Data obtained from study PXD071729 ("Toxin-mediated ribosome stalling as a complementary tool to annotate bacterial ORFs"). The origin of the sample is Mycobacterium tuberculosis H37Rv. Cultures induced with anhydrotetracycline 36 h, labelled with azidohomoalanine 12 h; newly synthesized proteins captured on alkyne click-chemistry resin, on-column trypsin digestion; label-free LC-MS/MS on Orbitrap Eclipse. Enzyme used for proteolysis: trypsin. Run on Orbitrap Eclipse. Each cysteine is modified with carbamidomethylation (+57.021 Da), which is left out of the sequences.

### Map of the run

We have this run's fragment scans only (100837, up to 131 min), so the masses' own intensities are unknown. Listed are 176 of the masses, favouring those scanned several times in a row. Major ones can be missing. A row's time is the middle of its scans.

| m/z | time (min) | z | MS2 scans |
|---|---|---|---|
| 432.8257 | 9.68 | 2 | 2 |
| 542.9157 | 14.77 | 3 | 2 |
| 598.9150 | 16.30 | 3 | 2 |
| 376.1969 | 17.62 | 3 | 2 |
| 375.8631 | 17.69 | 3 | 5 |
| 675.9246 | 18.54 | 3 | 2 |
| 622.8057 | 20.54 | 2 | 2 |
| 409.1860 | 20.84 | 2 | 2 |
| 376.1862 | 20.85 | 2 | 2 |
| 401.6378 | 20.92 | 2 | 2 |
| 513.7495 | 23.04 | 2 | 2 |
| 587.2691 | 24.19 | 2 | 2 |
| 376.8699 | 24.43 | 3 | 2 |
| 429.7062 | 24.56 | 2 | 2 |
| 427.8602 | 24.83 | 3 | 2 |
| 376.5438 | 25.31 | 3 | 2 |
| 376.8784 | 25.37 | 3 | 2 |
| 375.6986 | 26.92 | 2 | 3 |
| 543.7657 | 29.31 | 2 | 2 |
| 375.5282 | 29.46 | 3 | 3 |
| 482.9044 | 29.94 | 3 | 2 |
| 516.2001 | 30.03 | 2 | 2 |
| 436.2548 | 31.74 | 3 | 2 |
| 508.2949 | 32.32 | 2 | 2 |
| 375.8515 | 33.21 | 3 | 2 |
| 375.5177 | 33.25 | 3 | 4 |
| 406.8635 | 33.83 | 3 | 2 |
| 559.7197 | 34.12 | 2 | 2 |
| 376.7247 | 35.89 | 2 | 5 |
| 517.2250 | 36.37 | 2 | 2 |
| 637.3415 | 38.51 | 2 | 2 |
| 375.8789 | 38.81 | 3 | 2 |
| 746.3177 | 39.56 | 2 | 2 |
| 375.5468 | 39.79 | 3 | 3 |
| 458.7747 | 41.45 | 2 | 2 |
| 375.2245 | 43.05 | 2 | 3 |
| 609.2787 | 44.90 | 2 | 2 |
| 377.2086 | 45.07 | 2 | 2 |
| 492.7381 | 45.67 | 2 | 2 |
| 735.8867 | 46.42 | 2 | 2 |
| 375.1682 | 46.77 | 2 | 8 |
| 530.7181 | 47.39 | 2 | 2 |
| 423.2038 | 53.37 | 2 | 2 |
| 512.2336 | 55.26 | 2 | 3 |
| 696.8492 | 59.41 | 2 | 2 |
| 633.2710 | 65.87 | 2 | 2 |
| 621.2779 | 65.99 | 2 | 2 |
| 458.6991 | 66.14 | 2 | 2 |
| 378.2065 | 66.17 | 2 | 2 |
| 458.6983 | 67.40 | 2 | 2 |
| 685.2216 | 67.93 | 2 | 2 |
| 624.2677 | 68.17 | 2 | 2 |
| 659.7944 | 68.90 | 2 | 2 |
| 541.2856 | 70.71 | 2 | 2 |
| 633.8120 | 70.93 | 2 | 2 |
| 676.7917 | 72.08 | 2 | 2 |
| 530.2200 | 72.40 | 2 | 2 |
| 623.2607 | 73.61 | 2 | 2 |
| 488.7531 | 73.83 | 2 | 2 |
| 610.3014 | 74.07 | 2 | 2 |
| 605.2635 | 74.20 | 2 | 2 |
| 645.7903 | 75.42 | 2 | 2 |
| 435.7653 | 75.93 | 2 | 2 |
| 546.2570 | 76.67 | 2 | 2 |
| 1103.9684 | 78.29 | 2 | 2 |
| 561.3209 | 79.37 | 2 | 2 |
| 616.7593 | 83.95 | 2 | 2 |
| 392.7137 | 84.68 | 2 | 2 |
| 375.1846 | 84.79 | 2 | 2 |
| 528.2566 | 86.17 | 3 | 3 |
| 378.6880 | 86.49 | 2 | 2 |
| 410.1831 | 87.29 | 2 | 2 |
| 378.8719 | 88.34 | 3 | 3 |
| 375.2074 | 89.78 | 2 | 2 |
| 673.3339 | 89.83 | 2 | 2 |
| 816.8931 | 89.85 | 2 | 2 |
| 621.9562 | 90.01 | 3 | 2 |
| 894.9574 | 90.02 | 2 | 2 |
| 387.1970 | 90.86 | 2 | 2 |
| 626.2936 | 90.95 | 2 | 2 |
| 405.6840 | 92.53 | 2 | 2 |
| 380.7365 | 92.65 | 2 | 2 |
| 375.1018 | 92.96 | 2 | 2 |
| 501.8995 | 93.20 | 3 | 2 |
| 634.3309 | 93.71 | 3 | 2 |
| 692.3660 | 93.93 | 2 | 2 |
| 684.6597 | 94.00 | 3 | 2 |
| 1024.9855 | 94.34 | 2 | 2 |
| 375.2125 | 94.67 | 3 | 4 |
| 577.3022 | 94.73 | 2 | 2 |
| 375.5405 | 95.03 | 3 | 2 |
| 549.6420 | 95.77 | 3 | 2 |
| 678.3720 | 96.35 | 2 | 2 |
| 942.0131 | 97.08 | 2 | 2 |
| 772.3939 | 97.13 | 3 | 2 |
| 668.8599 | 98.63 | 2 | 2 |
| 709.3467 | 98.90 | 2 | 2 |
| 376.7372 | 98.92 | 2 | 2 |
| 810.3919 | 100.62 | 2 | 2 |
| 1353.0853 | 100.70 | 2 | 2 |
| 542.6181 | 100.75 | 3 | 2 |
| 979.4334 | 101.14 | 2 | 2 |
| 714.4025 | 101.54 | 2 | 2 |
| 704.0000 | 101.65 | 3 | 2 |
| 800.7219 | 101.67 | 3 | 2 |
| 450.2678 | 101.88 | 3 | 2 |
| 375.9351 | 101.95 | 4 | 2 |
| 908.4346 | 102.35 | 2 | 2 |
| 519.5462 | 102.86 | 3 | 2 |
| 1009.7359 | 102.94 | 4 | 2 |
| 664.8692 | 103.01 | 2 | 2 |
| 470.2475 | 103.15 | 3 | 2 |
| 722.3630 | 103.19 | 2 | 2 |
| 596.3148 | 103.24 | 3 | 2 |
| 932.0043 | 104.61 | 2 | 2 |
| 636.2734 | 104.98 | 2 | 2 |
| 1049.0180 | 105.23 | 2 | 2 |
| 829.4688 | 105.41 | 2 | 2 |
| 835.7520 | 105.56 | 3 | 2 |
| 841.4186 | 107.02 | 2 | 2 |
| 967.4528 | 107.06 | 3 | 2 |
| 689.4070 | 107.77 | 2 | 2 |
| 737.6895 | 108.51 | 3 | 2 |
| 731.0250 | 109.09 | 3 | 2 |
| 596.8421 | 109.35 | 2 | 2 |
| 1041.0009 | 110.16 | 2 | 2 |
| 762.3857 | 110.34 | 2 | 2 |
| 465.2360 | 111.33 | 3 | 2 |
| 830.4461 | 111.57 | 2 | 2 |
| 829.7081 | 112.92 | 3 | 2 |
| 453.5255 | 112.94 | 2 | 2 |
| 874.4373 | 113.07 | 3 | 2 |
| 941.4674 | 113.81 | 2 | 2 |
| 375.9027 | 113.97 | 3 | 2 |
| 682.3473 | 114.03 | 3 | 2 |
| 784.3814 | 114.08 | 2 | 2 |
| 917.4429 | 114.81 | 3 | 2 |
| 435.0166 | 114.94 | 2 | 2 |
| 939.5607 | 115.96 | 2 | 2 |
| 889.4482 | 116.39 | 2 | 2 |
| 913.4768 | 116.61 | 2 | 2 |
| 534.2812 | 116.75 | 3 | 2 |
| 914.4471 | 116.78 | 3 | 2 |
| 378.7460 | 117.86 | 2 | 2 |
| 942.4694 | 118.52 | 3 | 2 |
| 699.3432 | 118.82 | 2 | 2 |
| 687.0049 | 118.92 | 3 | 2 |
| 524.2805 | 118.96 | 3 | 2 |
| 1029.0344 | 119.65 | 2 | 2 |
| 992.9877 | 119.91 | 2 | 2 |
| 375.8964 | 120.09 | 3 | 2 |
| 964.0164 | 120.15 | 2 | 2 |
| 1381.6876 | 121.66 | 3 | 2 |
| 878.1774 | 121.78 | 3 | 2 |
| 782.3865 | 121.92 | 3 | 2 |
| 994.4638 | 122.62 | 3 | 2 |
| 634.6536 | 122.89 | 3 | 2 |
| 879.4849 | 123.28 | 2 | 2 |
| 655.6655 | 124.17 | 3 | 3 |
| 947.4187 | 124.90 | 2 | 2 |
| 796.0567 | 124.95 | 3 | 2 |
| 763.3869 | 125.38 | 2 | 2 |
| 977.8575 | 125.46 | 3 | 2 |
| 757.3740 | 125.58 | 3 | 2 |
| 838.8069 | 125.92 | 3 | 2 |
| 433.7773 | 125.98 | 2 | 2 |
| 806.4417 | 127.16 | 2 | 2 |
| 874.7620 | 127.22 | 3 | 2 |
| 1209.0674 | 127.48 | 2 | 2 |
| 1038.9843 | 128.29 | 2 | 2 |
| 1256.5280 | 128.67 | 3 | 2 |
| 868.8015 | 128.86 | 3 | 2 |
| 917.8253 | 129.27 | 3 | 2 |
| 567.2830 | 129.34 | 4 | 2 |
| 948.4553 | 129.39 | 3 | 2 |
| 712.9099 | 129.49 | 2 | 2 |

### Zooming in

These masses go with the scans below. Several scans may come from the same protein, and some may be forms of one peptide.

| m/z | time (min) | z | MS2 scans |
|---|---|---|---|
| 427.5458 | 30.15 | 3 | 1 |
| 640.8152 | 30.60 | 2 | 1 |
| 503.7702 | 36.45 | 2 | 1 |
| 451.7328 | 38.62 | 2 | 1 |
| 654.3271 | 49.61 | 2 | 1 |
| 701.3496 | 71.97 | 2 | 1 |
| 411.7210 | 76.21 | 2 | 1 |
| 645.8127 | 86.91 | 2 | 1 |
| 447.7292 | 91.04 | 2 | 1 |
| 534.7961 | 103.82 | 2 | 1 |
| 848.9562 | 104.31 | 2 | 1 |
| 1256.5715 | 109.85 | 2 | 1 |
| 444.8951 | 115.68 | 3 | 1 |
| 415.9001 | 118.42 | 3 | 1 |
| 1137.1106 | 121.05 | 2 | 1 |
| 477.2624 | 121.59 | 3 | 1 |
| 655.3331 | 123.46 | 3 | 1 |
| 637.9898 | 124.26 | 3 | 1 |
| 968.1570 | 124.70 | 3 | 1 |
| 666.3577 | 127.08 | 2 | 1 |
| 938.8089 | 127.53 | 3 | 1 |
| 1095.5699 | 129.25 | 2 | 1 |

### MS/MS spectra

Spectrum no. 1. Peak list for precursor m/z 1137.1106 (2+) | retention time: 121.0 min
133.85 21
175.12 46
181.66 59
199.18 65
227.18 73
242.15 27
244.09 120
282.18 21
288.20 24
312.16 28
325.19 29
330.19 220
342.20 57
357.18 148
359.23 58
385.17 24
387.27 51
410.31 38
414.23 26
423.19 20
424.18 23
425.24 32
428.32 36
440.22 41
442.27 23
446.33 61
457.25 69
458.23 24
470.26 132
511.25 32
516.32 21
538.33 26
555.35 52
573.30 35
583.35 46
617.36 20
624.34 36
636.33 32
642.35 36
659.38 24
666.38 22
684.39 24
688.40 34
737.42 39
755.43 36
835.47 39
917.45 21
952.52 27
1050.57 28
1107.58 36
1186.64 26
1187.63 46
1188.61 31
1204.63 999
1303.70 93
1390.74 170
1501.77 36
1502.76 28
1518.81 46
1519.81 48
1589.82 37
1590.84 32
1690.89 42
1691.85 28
Matched peaks: [(175.12, "y1"), (199.18, "a2"), (227.18, "b2"), (242.15, "int QI"), (244.09, "int DQ"), (288.20, "y2"), (342.20, "b3"), (357.18, "int LDQ"), (387.27, "y3"), (414.23, "int QITA"), (442.27, "a4"), (470.26, "b4"), (516.32, "y4"), (555.35, "a5"), (583.35, "b5"), (617.36, "y5"), (666.38, "b6-18"), (684.39, "b6"), (688.40, "y6"), (737.42, "b7-18"), (755.43, "b7"), (835.47, "y7"), (952.52, "b9-18"), (1050.57, "y9"), (1107.58, "y10"), (1186.64, "y11-18"), (1187.63, "y11-17"), (1204.63, "y11"), (1303.70, "y12"), (1390.74, "y13"), (1501.77, "y14-17"), (1518.81, "y14"), (1519.81, "y14+i"), (1589.82, "y15"), (1690.89, "y16")]
Proposed sequence: LLDQITAQSVPGSQFATEVLR (prob. 0.99)
Source protein: Putative S-adenosyl-L-methionine-dependent methyltransferase Rv0731c (Rv0731c, P9WFI5)

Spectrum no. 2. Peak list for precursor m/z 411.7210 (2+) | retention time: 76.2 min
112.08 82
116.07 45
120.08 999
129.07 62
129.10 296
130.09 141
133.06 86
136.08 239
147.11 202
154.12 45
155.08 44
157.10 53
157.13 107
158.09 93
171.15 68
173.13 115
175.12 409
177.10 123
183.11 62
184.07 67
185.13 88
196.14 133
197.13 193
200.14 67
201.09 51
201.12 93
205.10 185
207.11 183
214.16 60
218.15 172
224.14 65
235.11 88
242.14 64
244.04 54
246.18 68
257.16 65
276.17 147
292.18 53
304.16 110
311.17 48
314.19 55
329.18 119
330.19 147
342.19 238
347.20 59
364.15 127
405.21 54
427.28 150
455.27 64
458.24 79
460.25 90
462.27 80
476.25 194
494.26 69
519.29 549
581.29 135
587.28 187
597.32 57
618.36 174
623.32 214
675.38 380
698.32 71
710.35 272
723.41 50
Matched peaks: [(120.08, "imm. F"), (129.10, "y1-18"), (130.09, "y1-17"), (147.11, "y1"), (200.14, "y2-18"), (201.12, "y2-17"), (214.16, "a2"), (218.15, "y2"), (224.14, "b2-18"), (311.17, "b3-18"), (329.18, "b3"), (364.15, "int SFE"), (458.24, "b4-18"), (476.25, "b4"), (494.26, "y4"), (581.29, "y5"), (587.28, "b5-18")]
Proposed sequence: QLSFEAK (prob. 0.99)
Source protein: Cytochrome bc1 complex cytochrome c subunit (qcrC, P9WP35)
Likely also present: FGVGSTVR (2+), giving y1 175.12, b2 205.10, b3 304.16, y4 462.27, y5 519.29, y6 618.36, y7 675.38

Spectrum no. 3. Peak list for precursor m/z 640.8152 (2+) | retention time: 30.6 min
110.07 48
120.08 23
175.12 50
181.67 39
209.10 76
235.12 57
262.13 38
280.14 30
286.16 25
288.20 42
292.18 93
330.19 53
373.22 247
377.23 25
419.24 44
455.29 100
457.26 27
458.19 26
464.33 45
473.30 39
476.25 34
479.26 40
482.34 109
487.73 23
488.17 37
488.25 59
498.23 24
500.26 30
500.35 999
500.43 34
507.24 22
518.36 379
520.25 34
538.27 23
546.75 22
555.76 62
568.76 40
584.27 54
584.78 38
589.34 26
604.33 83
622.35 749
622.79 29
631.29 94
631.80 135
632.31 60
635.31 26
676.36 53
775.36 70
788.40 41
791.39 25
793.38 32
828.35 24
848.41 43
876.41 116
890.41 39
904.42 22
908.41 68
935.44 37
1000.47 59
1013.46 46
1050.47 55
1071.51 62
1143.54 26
Matched peaks: [(110.07, "imm. H"), (175.12, "y1"), (373.22, "y3"), (488.25, "y4"), (498.23, "y9-18^2"), (507.24, "y9^2"), (546.75, "y10-18^2"), (555.76, "y10^2"), (584.27, "y11^2"), (632.31, "precursor-17^2"), (775.36, "y7"), (793.38, "b8"), (876.41, "y8"), (890.41, "b9-18"), (908.41, "b9"), (1013.46, "y9")]
Proposed sequence: LGPHTTADDPTR (prob. 0.99)
Source protein: 3-methyl-2-oxobutanoate dehydrogenase subunit alpha (bkdA, P9WIS3)

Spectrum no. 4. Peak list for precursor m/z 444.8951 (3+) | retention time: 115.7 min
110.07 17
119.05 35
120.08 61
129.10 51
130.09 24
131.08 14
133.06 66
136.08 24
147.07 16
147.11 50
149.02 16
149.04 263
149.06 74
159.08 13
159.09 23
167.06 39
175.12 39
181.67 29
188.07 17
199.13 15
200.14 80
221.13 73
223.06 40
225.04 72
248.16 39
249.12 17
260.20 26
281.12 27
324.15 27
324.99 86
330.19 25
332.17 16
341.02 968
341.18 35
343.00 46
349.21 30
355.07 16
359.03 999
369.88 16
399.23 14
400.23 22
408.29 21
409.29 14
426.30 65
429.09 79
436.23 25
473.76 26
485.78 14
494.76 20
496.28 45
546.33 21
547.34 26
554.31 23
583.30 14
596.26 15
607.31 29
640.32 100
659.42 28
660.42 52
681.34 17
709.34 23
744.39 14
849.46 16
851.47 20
Matched peaks: [(110.07, "imm. H"), (120.08, "imm. F"), (129.10, "y1-18"), (130.09, "y1-17"), (131.08, "a2"), (147.11, "y1"), (159.08, "b2"), (159.09, "imm. W"), (248.16, "y2"), (349.21, "y3"), (494.76, "y9^2"), (496.28, "y4"), (596.26, "b6"), (607.31, "y5-17"), (709.34, "b7"), (851.47, "y8")]
Proposed sequence: GTWHGGLQFTTK (prob. 0.90)
Source protein: 3-methyl-2-oxobutanoate dehydrogenase subunit alpha (bkdA, P9WIS3)

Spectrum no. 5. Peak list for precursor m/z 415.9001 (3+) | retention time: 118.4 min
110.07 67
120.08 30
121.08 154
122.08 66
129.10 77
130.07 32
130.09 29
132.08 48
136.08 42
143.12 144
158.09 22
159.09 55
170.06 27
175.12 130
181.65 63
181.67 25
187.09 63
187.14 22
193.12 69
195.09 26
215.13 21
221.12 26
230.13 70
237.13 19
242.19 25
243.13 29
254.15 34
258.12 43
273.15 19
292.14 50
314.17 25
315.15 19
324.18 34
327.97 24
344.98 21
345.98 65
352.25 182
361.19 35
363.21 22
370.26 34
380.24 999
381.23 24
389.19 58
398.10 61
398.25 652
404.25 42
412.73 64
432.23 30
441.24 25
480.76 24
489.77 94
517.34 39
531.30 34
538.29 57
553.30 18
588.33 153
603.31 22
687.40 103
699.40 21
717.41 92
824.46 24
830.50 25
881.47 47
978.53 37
Matched peaks: [(110.07, "imm. H"), (143.12, "a2"), (158.09, "y1-17"), (159.09, "imm. W"), (175.12, "y1"), (292.14, "int PGH"), (361.19, "y2"), (389.19, "int PPGH"), (412.73, "y7^2"), (432.23, "y3"), (441.24, "y8^2"), (489.77, "y9^2"), (531.30, "y4"), (538.29, "y10^2"), (588.33, "y5"), (687.40, "y6"), (824.46, "y7"), (881.47, "y8"), (978.53, "y9")]
Proposed sequence: GIPPGHVGVAWR (prob. 0.99)
Source protein: 3-methyl-2-oxobutanoate dehydrogenase subunit alpha (bkdA, P9WIS3)

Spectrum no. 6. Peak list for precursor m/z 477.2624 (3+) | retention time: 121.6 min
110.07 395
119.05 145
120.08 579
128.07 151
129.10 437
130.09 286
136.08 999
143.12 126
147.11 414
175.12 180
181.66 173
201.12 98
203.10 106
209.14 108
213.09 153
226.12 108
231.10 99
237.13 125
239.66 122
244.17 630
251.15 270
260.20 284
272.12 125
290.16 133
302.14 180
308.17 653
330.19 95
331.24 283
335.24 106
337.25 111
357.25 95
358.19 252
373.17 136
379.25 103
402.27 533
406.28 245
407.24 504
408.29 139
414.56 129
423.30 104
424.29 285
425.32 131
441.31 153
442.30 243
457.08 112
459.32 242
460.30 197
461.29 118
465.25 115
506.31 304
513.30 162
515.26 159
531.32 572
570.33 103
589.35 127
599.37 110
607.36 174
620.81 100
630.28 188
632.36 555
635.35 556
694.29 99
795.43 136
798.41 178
Matched peaks: [(110.07, "imm. H"), (129.10, "y1-18"), (130.09, "y1-17"), (136.08, "imm. Y"), (143.12, "a2"), (147.11, "y1"), (203.10, "int TE-28"), (209.14, "int HV-28"), (213.09, "int TE-18"), (231.10, "int TE"), (237.13, "int HV"), (251.15, "int IH"), (260.20, "y2"), (272.12, "int EAA"), (290.16, "b3-18"), (302.14, "int TEA"), (308.17, "b3"), (331.24, "y3"), (373.17, "int TEAA"), (379.25, "a4"), (402.27, "y4"), (407.24, "b4"), (465.25, "int HVVE"), (506.31, "b5"), (513.30, "y5-18"), (531.32, "y5"), (607.36, "a6"), (632.36, "y6"), (635.35, "b6"), (795.43, "y7"), (798.41, "b7")]
Proposed sequence: GIHVVEYTEAALK (prob. 0.99)
Source protein: Histidinol dehydrogenase (hisD, P9WNW9)

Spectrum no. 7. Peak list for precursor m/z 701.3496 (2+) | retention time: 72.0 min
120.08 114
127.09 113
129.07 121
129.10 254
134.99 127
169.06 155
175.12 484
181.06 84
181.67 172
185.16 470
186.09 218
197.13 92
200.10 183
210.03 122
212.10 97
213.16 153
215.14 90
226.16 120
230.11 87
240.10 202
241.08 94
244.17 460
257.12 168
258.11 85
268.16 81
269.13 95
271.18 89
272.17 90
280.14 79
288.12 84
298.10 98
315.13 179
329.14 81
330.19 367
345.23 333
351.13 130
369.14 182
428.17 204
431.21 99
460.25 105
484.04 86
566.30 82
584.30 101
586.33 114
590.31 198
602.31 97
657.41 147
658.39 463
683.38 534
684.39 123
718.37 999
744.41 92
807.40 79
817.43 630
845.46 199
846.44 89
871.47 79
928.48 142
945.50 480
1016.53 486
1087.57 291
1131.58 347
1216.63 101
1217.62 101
Matched peaks: [(169.06, "b2-17"), (175.12, "y1"), (186.09, "b2"), (200.10, "int GAA"), (271.18, "y2-17"), (298.10, "b3-17"), (315.13, "b3"), (329.14, "int QEA"), (369.14, "b4-17"), (431.21, "y3-17"), (590.31, "y5"), (718.37, "y7"), (817.43, "y8"), (928.48, "y9-17"), (945.50, "y9"), (1016.53, "y10"), (1087.57, "y11")]
Proposed sequence: GQEAAQVGAAACLR (prob. 0.99)
Source protein: 3-methyl-2-oxobutanoate dehydrogenase subunit alpha (bkdA, P9WIS3)

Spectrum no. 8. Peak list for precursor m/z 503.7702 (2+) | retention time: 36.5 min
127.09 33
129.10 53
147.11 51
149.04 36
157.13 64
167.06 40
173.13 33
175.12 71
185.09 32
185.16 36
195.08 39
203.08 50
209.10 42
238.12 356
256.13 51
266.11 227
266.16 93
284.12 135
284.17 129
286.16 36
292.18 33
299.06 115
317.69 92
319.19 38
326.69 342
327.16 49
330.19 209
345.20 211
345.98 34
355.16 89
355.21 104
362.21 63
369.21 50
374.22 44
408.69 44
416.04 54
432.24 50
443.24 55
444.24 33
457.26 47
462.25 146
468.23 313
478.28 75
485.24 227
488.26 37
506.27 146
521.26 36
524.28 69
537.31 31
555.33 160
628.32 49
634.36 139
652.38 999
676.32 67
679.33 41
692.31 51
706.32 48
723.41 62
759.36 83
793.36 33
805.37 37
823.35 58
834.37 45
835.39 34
Matched peaks: [(129.10, "y1-18"), (147.11, "y1"), (185.09, "a2"), (195.08, "b2-18"), (209.10, "int AH"), (256.13, "a3"), (266.11, "b3-18"), (266.16, "y2-18"), (284.12, "b3"), (284.17, "y2"), (317.69, "y6-18^2"), (326.69, "y6^2"), (355.16, "b4"), (355.21, "y3"), (362.21, "y7^2"), (369.21, "int APSI"), (506.27, "int PSIAH"), (537.31, "y5-18"), (555.33, "y5"), (634.36, "y6-18"), (652.38, "y6"), (723.41, "y7")]
Proposed sequence: (-17.03)-QTAAPSIAHK (prob. 0.99)
Source protein: 3-methyl-2-oxobutanoate dehydrogenase subunit alpha (bkdA, P9WIS3)

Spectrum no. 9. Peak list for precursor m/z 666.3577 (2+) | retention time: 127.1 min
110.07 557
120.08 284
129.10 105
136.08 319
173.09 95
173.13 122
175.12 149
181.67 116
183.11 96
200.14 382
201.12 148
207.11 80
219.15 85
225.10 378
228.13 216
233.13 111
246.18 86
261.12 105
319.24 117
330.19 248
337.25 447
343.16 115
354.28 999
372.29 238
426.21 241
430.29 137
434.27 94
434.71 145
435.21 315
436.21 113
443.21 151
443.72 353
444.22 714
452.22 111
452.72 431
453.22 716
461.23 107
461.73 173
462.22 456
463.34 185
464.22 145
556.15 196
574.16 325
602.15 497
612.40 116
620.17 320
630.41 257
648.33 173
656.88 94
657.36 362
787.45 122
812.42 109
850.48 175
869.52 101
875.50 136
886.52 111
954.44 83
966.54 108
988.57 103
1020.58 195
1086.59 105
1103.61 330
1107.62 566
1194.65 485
Matched peaks: [(110.07, "imm. H"), (120.08, "imm. F"), (175.12, "y1"), (225.10, "b2"), (464.22, "b5-18"), (657.36, "precursor-18^2"), (850.48, "y7"), (1020.58, "y9"), (1107.62, "y10"), (1194.65, "y11")]
Proposed sequence: HSSGLSVQTFLR (prob. 0.90)
Source protein: Histidinol dehydrogenase (hisD, P9WNW9)

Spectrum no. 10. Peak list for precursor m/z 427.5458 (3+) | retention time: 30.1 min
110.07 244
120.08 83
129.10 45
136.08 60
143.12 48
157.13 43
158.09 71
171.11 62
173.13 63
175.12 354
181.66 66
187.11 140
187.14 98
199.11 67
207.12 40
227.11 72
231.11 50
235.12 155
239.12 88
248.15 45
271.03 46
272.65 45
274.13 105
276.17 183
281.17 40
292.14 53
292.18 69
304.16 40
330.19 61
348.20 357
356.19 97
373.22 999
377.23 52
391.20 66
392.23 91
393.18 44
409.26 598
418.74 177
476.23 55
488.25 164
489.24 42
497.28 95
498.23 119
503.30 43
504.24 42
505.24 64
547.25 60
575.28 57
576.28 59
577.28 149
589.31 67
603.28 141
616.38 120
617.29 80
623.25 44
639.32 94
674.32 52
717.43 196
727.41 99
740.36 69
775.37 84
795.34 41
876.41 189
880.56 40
The same neutral mass as scan 3, in a different charge state and at about the same time. The peaks in common include that scan's y1, y3, y4, y7 and y8.
Matched peaks: [(110.07, "imm. H"), (143.12, "a2"), (158.09, "y1-17"), (171.11, "b2"), (175.12, "y1"), (187.11, "y3^2"), (199.11, "int PT"), (207.12, "int PH-28"), (235.12, "int PH"), (239.12, "int HT"), (276.17, "y2"), (292.14, "int GPH"), (304.16, "b6^2"), (356.19, "y3-17"), (373.22, "y3"), (488.25, "y4"), (498.23, "y9-18^2"), (547.25, "y10-17^2"), (589.31, "b6-18"), (603.28, "y5"), (674.32, "y6"), (775.37, "y7"), (876.41, "y8")]
Proposed sequence: LGPHTTADDPTR (prob. 0.99)
Source protein: 3-methyl-2-oxobutanoate dehydrogenase subunit alpha (bkdA, P9WIS3)

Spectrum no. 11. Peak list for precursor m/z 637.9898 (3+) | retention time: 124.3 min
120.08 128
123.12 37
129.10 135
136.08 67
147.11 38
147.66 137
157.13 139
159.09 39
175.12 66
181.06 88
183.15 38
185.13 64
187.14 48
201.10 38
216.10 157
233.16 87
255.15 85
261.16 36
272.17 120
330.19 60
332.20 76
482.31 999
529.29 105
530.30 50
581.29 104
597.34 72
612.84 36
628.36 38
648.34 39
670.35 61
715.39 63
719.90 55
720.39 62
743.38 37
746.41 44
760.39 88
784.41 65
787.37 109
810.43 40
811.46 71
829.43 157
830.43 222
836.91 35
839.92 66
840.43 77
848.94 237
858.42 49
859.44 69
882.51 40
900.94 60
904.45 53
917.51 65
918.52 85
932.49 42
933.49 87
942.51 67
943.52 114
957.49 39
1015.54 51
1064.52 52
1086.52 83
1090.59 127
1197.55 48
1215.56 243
Matched peaks: [(159.09, "imm. W"), (175.12, "y1"), (216.10, "b2"), (255.15, "y2-17"), (272.17, "y2"), (482.31, "y4"), (597.34, "y5"), (612.84, "y10^2"), (670.35, "y11^2"), (719.90, "y12^2"), (720.39, "y12^2+i"), (784.41, "y13^2"), (811.46, "y7"), (839.92, "y14-18^2"), (840.43, "y14-17^2"), (848.94, "y14^2"), (882.51, "y8"), (904.45, "y15-17^2")]
Proposed sequence: SQEEVDRWATLDPIPR (prob. 0.99)
Source protein: 3-methyl-2-oxobutanoate dehydrogenase subunit alpha (bkdA, P9WIS3)
Likely also present: AIFINSVWAPR (2+), giving b2 185.13, b3 332.20, y4 529.29, y5 628.36, y7 829.43, y8 942.51

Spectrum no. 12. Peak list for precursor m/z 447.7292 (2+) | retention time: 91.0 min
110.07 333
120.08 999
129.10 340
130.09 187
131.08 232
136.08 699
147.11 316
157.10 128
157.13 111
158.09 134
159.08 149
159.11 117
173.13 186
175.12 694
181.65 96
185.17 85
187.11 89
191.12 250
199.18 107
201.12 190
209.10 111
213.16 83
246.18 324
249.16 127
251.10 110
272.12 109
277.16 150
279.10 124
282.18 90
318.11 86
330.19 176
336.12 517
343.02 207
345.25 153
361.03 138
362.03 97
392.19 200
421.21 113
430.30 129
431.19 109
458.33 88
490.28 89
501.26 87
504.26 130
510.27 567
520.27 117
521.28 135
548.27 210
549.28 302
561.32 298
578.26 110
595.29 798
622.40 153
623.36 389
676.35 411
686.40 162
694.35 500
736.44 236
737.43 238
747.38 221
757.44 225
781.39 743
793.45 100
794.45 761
Matched peaks: [(120.08, "imm. F"), (158.09, "y1-17"), (175.12, "y1"), (191.12, "a2"), (490.28, "y4"), (561.32, "y5"), (676.35, "y6"), (747.38, "y7")]
Proposed sequence: FADAMAIR (prob. 0.99)
Source protein: Putative S-adenosyl-L-methionine-dependent methyltransferase Rv0731c (Rv0731c, P9WFI5)
Likely also present: VGDYLVVK (2+), giving y1 147.11, b2 157.10, y2 246.18, b3 272.12, y3 345.25, y4 458.33, b5 548.27, y7 793.45

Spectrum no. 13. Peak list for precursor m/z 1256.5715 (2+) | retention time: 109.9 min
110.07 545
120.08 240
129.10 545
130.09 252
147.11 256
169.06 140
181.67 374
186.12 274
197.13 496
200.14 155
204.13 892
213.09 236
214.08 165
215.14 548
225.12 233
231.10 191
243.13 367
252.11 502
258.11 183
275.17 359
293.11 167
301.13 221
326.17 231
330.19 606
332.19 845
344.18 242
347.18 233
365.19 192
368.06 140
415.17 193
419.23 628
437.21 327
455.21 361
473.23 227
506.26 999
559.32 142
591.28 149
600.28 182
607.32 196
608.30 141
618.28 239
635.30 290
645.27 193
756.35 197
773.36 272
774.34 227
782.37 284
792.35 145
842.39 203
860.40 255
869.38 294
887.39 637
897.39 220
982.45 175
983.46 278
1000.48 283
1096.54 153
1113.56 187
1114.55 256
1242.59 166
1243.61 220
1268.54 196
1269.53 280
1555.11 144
Matched peaks: none made
Proposed sequence: none found
Several fragments fit a peptide of similar m/z: EIETYHNLLEGGQEDFESSGAGK (2+), giving y1 147.11, y2 204.13, b2 243.13, y3 275.17, y4 332.19, y5 419.23, y6 506.26, y7 635.30, y8 782.37, b7 887.39, b8 1000.48, b9 1113.56, y13 1268.54

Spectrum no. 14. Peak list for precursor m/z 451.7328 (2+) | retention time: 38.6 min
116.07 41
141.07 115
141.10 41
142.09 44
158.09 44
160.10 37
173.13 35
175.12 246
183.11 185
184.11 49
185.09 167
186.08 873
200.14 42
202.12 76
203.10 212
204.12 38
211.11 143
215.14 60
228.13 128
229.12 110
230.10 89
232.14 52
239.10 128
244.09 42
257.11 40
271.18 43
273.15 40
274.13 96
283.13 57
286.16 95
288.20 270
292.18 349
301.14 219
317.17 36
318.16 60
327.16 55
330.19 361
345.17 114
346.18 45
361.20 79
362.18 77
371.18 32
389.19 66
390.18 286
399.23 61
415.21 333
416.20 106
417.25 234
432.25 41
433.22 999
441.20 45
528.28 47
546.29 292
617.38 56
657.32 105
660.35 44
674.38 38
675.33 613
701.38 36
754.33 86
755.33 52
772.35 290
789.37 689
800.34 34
Matched peaks: [(158.09, "y1-17"), (175.12, "y1"), (200.14, "a2"), (211.11, "b2-17"), (228.13, "b2"), (271.18, "y2-17"), (288.20, "y2"), (399.23, "y3-18"), (417.25, "y3"), (528.28, "y4-18"), (546.29, "y4"), (657.32, "y5-18"), (675.33, "y5"), (772.35, "y6-17"), (789.37, "y6")]
Proposed sequence: LNEEELR (prob. 0.99)
Source protein: Putative S-adenosyl-L-methionine-dependent methyltransferase Rv0731c (Rv0731c, P9WFI5)

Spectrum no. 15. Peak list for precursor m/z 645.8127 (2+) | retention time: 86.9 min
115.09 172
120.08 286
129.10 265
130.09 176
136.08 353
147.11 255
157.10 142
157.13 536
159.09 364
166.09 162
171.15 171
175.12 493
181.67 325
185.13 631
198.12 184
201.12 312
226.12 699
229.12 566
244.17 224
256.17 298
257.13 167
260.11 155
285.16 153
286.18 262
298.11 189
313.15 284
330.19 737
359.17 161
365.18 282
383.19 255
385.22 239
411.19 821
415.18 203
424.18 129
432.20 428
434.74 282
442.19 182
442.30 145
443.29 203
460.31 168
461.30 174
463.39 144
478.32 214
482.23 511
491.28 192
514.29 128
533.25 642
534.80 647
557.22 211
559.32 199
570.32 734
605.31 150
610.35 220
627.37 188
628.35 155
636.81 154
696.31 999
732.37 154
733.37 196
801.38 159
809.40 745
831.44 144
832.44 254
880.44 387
Matched peaks: [(136.08, "imm. Y"), (175.12, "y1"), (298.11, "b3"), (383.19, "a4"), (411.19, "b4"), (415.18, "y3-17"), (432.20, "y3"), (482.23, "b5"), (533.25, "y4"), (636.81, "precursor-18^2"), (696.31, "y5"), (809.40, "y6"), (880.44, "y7")]
Proposed sequence: (-17.03)-QGELALYTPCR (prob. 0.99)
Source protein: 3-methyl-2-oxobutanoate dehydrogenase subunit alpha (bkdA, P9WIS3)

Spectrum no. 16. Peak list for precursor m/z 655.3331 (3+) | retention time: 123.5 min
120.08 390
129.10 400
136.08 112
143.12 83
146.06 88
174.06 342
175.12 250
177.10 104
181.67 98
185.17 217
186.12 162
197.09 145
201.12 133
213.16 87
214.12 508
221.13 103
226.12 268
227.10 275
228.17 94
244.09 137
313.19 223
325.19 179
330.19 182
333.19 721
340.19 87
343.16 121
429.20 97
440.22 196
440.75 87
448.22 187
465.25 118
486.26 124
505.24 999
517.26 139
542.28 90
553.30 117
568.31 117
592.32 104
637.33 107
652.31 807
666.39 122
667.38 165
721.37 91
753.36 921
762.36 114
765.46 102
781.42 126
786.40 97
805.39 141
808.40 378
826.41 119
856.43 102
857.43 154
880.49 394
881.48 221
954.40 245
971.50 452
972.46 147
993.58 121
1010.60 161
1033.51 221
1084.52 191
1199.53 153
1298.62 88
Matched peaks: none made
Proposed sequence: unassigned

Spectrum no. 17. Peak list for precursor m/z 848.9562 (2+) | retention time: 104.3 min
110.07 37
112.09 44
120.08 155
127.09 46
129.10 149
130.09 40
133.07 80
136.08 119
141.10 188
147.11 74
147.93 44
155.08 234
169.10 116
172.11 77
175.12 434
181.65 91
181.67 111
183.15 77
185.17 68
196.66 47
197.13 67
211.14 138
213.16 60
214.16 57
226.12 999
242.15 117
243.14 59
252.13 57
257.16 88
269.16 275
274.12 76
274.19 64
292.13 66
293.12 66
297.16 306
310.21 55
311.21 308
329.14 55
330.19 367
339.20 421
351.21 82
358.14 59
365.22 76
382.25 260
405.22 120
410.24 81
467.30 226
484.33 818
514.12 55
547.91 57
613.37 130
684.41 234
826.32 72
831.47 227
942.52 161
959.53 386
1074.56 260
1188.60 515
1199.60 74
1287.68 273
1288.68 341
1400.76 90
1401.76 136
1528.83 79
Matched peaks: [(112.09, "imm. R-17"), (120.08, "imm. F"), (127.09, "int PG-28"), (141.10, "a2"), (155.08, "int PG"), (169.10, "b2"), (175.12, "y1"), (183.15, "int PL-28"), (185.17, "int LV-28"), (211.14, "int PL"), (213.16, "int LV"), (226.12, "b3"), (242.15, "int GAL"), (257.16, "y2-17"), (269.16, "a4"), (274.19, "y2"), (297.16, "b4"), (310.21, "int PLV"), (339.20, "int PGAL"), (358.14, "int NDQ"), (382.25, "a5"), (410.24, "b5"), (467.30, "y4-17"), (484.33, "y4"), (613.37, "y5"), (684.41, "y6"), (831.47, "y7"), (959.53, "y8"), (1074.56, "y9"), (1188.60, "y10"), (1287.68, "y11"), (1288.68, "y11+i"), (1400.76, "y12"), (1401.76, "y12+i"), (1528.83, "y14")]
Proposed sequence: APGALVNDQFAEPLVR (prob. 0.99)
Source protein: Putative S-adenosyl-L-methionine-dependent methyltransferase Rv0731c (Rv0731c, P9WFI5)

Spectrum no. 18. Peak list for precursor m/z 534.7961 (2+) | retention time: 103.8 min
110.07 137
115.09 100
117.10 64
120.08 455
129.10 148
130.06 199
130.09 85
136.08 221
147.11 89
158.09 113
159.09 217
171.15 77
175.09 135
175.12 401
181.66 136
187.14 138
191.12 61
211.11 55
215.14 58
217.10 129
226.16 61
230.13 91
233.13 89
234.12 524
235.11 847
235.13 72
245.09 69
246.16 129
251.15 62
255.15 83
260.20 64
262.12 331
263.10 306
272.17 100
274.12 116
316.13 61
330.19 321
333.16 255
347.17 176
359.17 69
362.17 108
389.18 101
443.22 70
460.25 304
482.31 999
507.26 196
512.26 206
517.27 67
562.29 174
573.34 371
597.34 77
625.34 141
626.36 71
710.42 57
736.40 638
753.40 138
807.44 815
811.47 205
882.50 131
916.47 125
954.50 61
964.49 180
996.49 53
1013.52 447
Compared with scan 11, this peptide measures about 843.37 Da lighter. Recurring here: that scan's y1, y2, y4, y5, y7 and y8.
Matched peaks: [(158.09, "y1-17"), (159.09, "imm. W"), (175.12, "y1"), (230.13, "a2"), (255.15, "y2-17"), (272.17, "y2"), (359.17, "b3"), (482.31, "y4"), (597.34, "y5"), (710.42, "y6"), (811.47, "y7"), (882.50, "y8")]
Proposed sequence: WATLDPIPR (prob. 0.99)
Source protein: 3-methyl-2-oxobutanoate dehydrogenase subunit alpha (bkdA, P9WIS3)
Likely also present: DFVVQPYQIHEAR (3+), giving y2 246.16, b2 263.10, b3 362.17, y4 512.26, y5 625.34, y6 753.40, y7 916.47, y8 1013.52

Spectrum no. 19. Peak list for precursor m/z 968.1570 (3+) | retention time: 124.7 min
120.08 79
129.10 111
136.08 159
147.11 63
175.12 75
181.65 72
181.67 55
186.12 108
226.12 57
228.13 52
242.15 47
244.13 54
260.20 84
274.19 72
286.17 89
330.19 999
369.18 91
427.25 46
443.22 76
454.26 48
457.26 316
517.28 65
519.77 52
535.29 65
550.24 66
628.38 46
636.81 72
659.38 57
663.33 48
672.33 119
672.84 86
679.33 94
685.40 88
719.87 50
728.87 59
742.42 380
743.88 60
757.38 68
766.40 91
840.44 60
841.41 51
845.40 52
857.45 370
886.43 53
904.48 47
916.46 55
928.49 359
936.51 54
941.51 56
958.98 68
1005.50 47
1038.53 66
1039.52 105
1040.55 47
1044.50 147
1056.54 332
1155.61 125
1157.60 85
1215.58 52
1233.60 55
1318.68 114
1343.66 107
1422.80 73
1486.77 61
Matched peaks: [(120.08, "imm. F"), (136.08, "imm. Y"), (175.12, "y1"), (226.12, "b2-18"), (228.13, "int VQ"), (242.15, "int QI"), (244.13, "b2"), (274.19, "y2"), (454.26, "b4"), (519.77, "y11-18^2"), (628.38, "y6"), (636.81, "b11^2"), (663.33, "b12-18^2"), (672.33, "b12^2"), (685.40, "y7"), (719.87, "b13-18^2"), (728.87, "b13^2"), (742.42, "y8"), (757.38, "b14^2"), (845.40, "b7"), (857.45, "y9"), (916.46, "b8"), (928.49, "y10"), (1038.53, "y11-18"), (1039.52, "y11-17"), (1044.50, "b9"), (1056.54, "y11"), (1155.61, "y12"), (1157.60, "b10"), (1318.68, "y13"), (1343.66, "b12")]
Proposed sequence: KDPIFDEAQIDAIGAYVQAN(+0.98)GGGPTVVR (prob. 0.99)
Source protein: Cytochrome bc1 complex cytochrome c subunit (qcrC, P9WP35)

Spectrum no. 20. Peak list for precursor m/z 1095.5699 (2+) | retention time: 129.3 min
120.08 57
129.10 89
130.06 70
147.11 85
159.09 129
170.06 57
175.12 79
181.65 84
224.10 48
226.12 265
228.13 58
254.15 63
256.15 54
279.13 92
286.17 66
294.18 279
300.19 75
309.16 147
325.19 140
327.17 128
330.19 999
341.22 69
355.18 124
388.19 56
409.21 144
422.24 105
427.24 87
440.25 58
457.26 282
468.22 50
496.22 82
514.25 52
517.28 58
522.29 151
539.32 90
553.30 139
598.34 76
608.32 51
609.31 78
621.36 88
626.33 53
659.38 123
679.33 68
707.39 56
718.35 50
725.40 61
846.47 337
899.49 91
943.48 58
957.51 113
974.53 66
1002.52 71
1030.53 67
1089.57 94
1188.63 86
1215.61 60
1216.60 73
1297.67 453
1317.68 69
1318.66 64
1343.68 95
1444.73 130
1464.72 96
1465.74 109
Matched peaks: [(120.08, "imm. F"), (129.10, "y1-18"), (147.11, "y1"), (159.09, "imm. W"), (226.12, "int PAG"), (256.15, "a2"), (294.18, "y2"), (325.19, "int PQV"), (327.17, "int PAGT"), (341.22, "int QVI"), (355.18, "b3"), (409.21, "y3"), (440.25, "int PAGTI"), (522.29, "y4"), (539.32, "int PAGTIV"), (553.30, "int PQVID"), (598.34, "a6"), (608.32, "b6-18"), (621.36, "y5"), (626.33, "b6"), (707.39, "b7-18"), (725.40, "b7"), (846.47, "y7"), (957.51, "y8-17"), (974.53, "y8"), (1089.57, "y9"), (1188.63, "y10"), (1215.61, "b11"), (1216.60, "b11+i"), (1317.68, "y11"), (1343.68, "b12")]
Proposed sequence: WPAGTIVFEVDQPQVIDFK via the M+1 peak (prob. 0.99)
Source protein: Putative S-adenosyl-L-methionine-dependent methyltransferase Rv0731c (Rv0731c, P9WFI5)

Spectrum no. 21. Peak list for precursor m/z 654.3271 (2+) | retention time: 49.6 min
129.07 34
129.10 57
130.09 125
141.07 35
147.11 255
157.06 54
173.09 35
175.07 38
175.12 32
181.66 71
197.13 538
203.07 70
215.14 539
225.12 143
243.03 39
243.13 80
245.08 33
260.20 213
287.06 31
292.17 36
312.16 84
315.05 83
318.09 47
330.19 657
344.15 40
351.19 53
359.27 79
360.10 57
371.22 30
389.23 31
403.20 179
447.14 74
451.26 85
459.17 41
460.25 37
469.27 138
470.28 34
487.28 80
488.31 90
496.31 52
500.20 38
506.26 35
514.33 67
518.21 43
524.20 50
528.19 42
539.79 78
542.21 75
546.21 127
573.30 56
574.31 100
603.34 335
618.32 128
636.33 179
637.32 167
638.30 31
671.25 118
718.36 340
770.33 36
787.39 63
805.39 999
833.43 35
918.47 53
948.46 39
Matched peaks: none made
Proposed sequence: unknown

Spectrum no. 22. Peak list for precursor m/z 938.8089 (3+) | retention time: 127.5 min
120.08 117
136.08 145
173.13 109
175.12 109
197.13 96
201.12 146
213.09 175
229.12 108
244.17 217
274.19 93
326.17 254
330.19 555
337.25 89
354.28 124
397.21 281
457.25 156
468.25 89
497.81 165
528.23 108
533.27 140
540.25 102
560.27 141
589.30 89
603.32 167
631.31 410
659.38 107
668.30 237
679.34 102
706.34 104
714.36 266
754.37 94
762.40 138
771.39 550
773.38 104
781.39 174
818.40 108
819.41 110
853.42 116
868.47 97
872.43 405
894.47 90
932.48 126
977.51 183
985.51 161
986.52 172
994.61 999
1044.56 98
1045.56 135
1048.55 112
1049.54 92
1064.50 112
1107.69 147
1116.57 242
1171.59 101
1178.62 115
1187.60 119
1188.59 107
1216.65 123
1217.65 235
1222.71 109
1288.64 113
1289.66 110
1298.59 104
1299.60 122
Matched peaks: [(136.08, "imm. Y"), (244.17, "y2"), (326.17, "int PDL"), (397.21, "int APDL"), (540.25, "int PANEQ"), (560.27, "b5"), (603.32, "a6"), (631.31, "b6"), (668.30, "int PANEQQ"), (714.36, "y6"), (771.39, "y7"), (781.39, "b8-18"), (872.43, "y8"), (985.51, "y9"), (986.52, "y9+i"), (1116.57, "y10"), (1187.60, "y11"), (1288.64, "y12"), (1289.66, "y24^2"), (1298.59, "b12"), (1299.60, "b12+i")]
Proposed sequence: YAPDLAPANEQQILTAMLTGPQNMPK via the M+2 peak (prob. 0.90)
Source protein: Cytochrome bc1 complex cytochrome c subunit (qcrC, P9WP35)

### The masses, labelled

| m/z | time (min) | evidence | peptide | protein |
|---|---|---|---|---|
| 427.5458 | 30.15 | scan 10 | LGPHTTADDPTR | bkdA |
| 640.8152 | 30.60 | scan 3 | LGPHTTADDPTR | bkdA |
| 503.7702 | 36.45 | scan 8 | (-17.03)-QTAAPSIAHK | bkdA |
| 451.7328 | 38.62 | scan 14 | LNEEELR | Rv0731c |
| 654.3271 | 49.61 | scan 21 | unknown | - |
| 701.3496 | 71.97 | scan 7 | GQEAAQVGAAACLR | bkdA |
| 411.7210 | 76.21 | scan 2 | QLSFEAK | qcrC |
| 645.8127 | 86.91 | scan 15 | (-17.03)-QGELALYTPCR | bkdA |
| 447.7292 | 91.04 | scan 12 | FADAMAIR | Rv0731c |
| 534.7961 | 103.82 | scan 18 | WATLDPIPR | bkdA |
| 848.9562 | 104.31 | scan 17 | APGALVNDQFAEPLVR | Rv0731c |
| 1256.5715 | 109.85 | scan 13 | unknown | - |
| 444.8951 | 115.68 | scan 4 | GTWHGGLQFTTK | bkdA |
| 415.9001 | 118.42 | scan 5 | GIPPGHVGVAWR | bkdA |
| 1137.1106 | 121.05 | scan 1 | LLDQITAQSVPGSQFATEVLR | Rv0731c |
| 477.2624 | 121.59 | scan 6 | GIHVVEYTEAALK | hisD |
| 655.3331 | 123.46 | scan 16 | unknown | - |
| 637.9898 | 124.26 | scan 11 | SQEEVDRWATLDPIPR | bkdA |
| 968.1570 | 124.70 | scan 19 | KDPIFDEAQIDAIGAYVQAN(+0.98)GGGPTVVR | qcrC |
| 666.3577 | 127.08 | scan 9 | HSSGLSVQTFLR | hisD |
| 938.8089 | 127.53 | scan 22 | YAPDLAPANEQQILTAMLTGPQNMPK via the M+2 peak | qcrC |
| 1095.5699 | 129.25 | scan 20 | WPAGTIVFEVDQPQVIDFK via the M+1 peak | Rv0731c |

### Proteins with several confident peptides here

- Scans 1, 12, 14, 17 and 20: 5 peptides of Putative S-adenosyl-L-methionine-dependent methyltransferase Rv0731c (Rv0731c, P9WFI5). These scans cover residues 37-52, 83-90, 125-143, 203-223 and 228-234 of its 318 residues.
- Scans 2, 19 and 22: 3 peptides of Cytochrome bc1 complex cytochrome c subunit (qcrC, P9WP35). These scans cover residues 120-147, 192-217 and 222-228 of its 280 residues.
- Scans 3, 4, 5, 7, 8, 10, 11, 15 and 18: 8 peptides of 3-methyl-2-oxobutanoate dehydrogenase subunit alpha (bkdA, P9WIS3). These scans cover residues 67-91, 110-133, 211-220, 266-277 and 280-295 of its 367 residues.
- Scans 6 and 9: 2 peptides of Histidinol dehydrogenase (hisD, P9WNW9). These scans cover residues 392-416 of its 444 residues.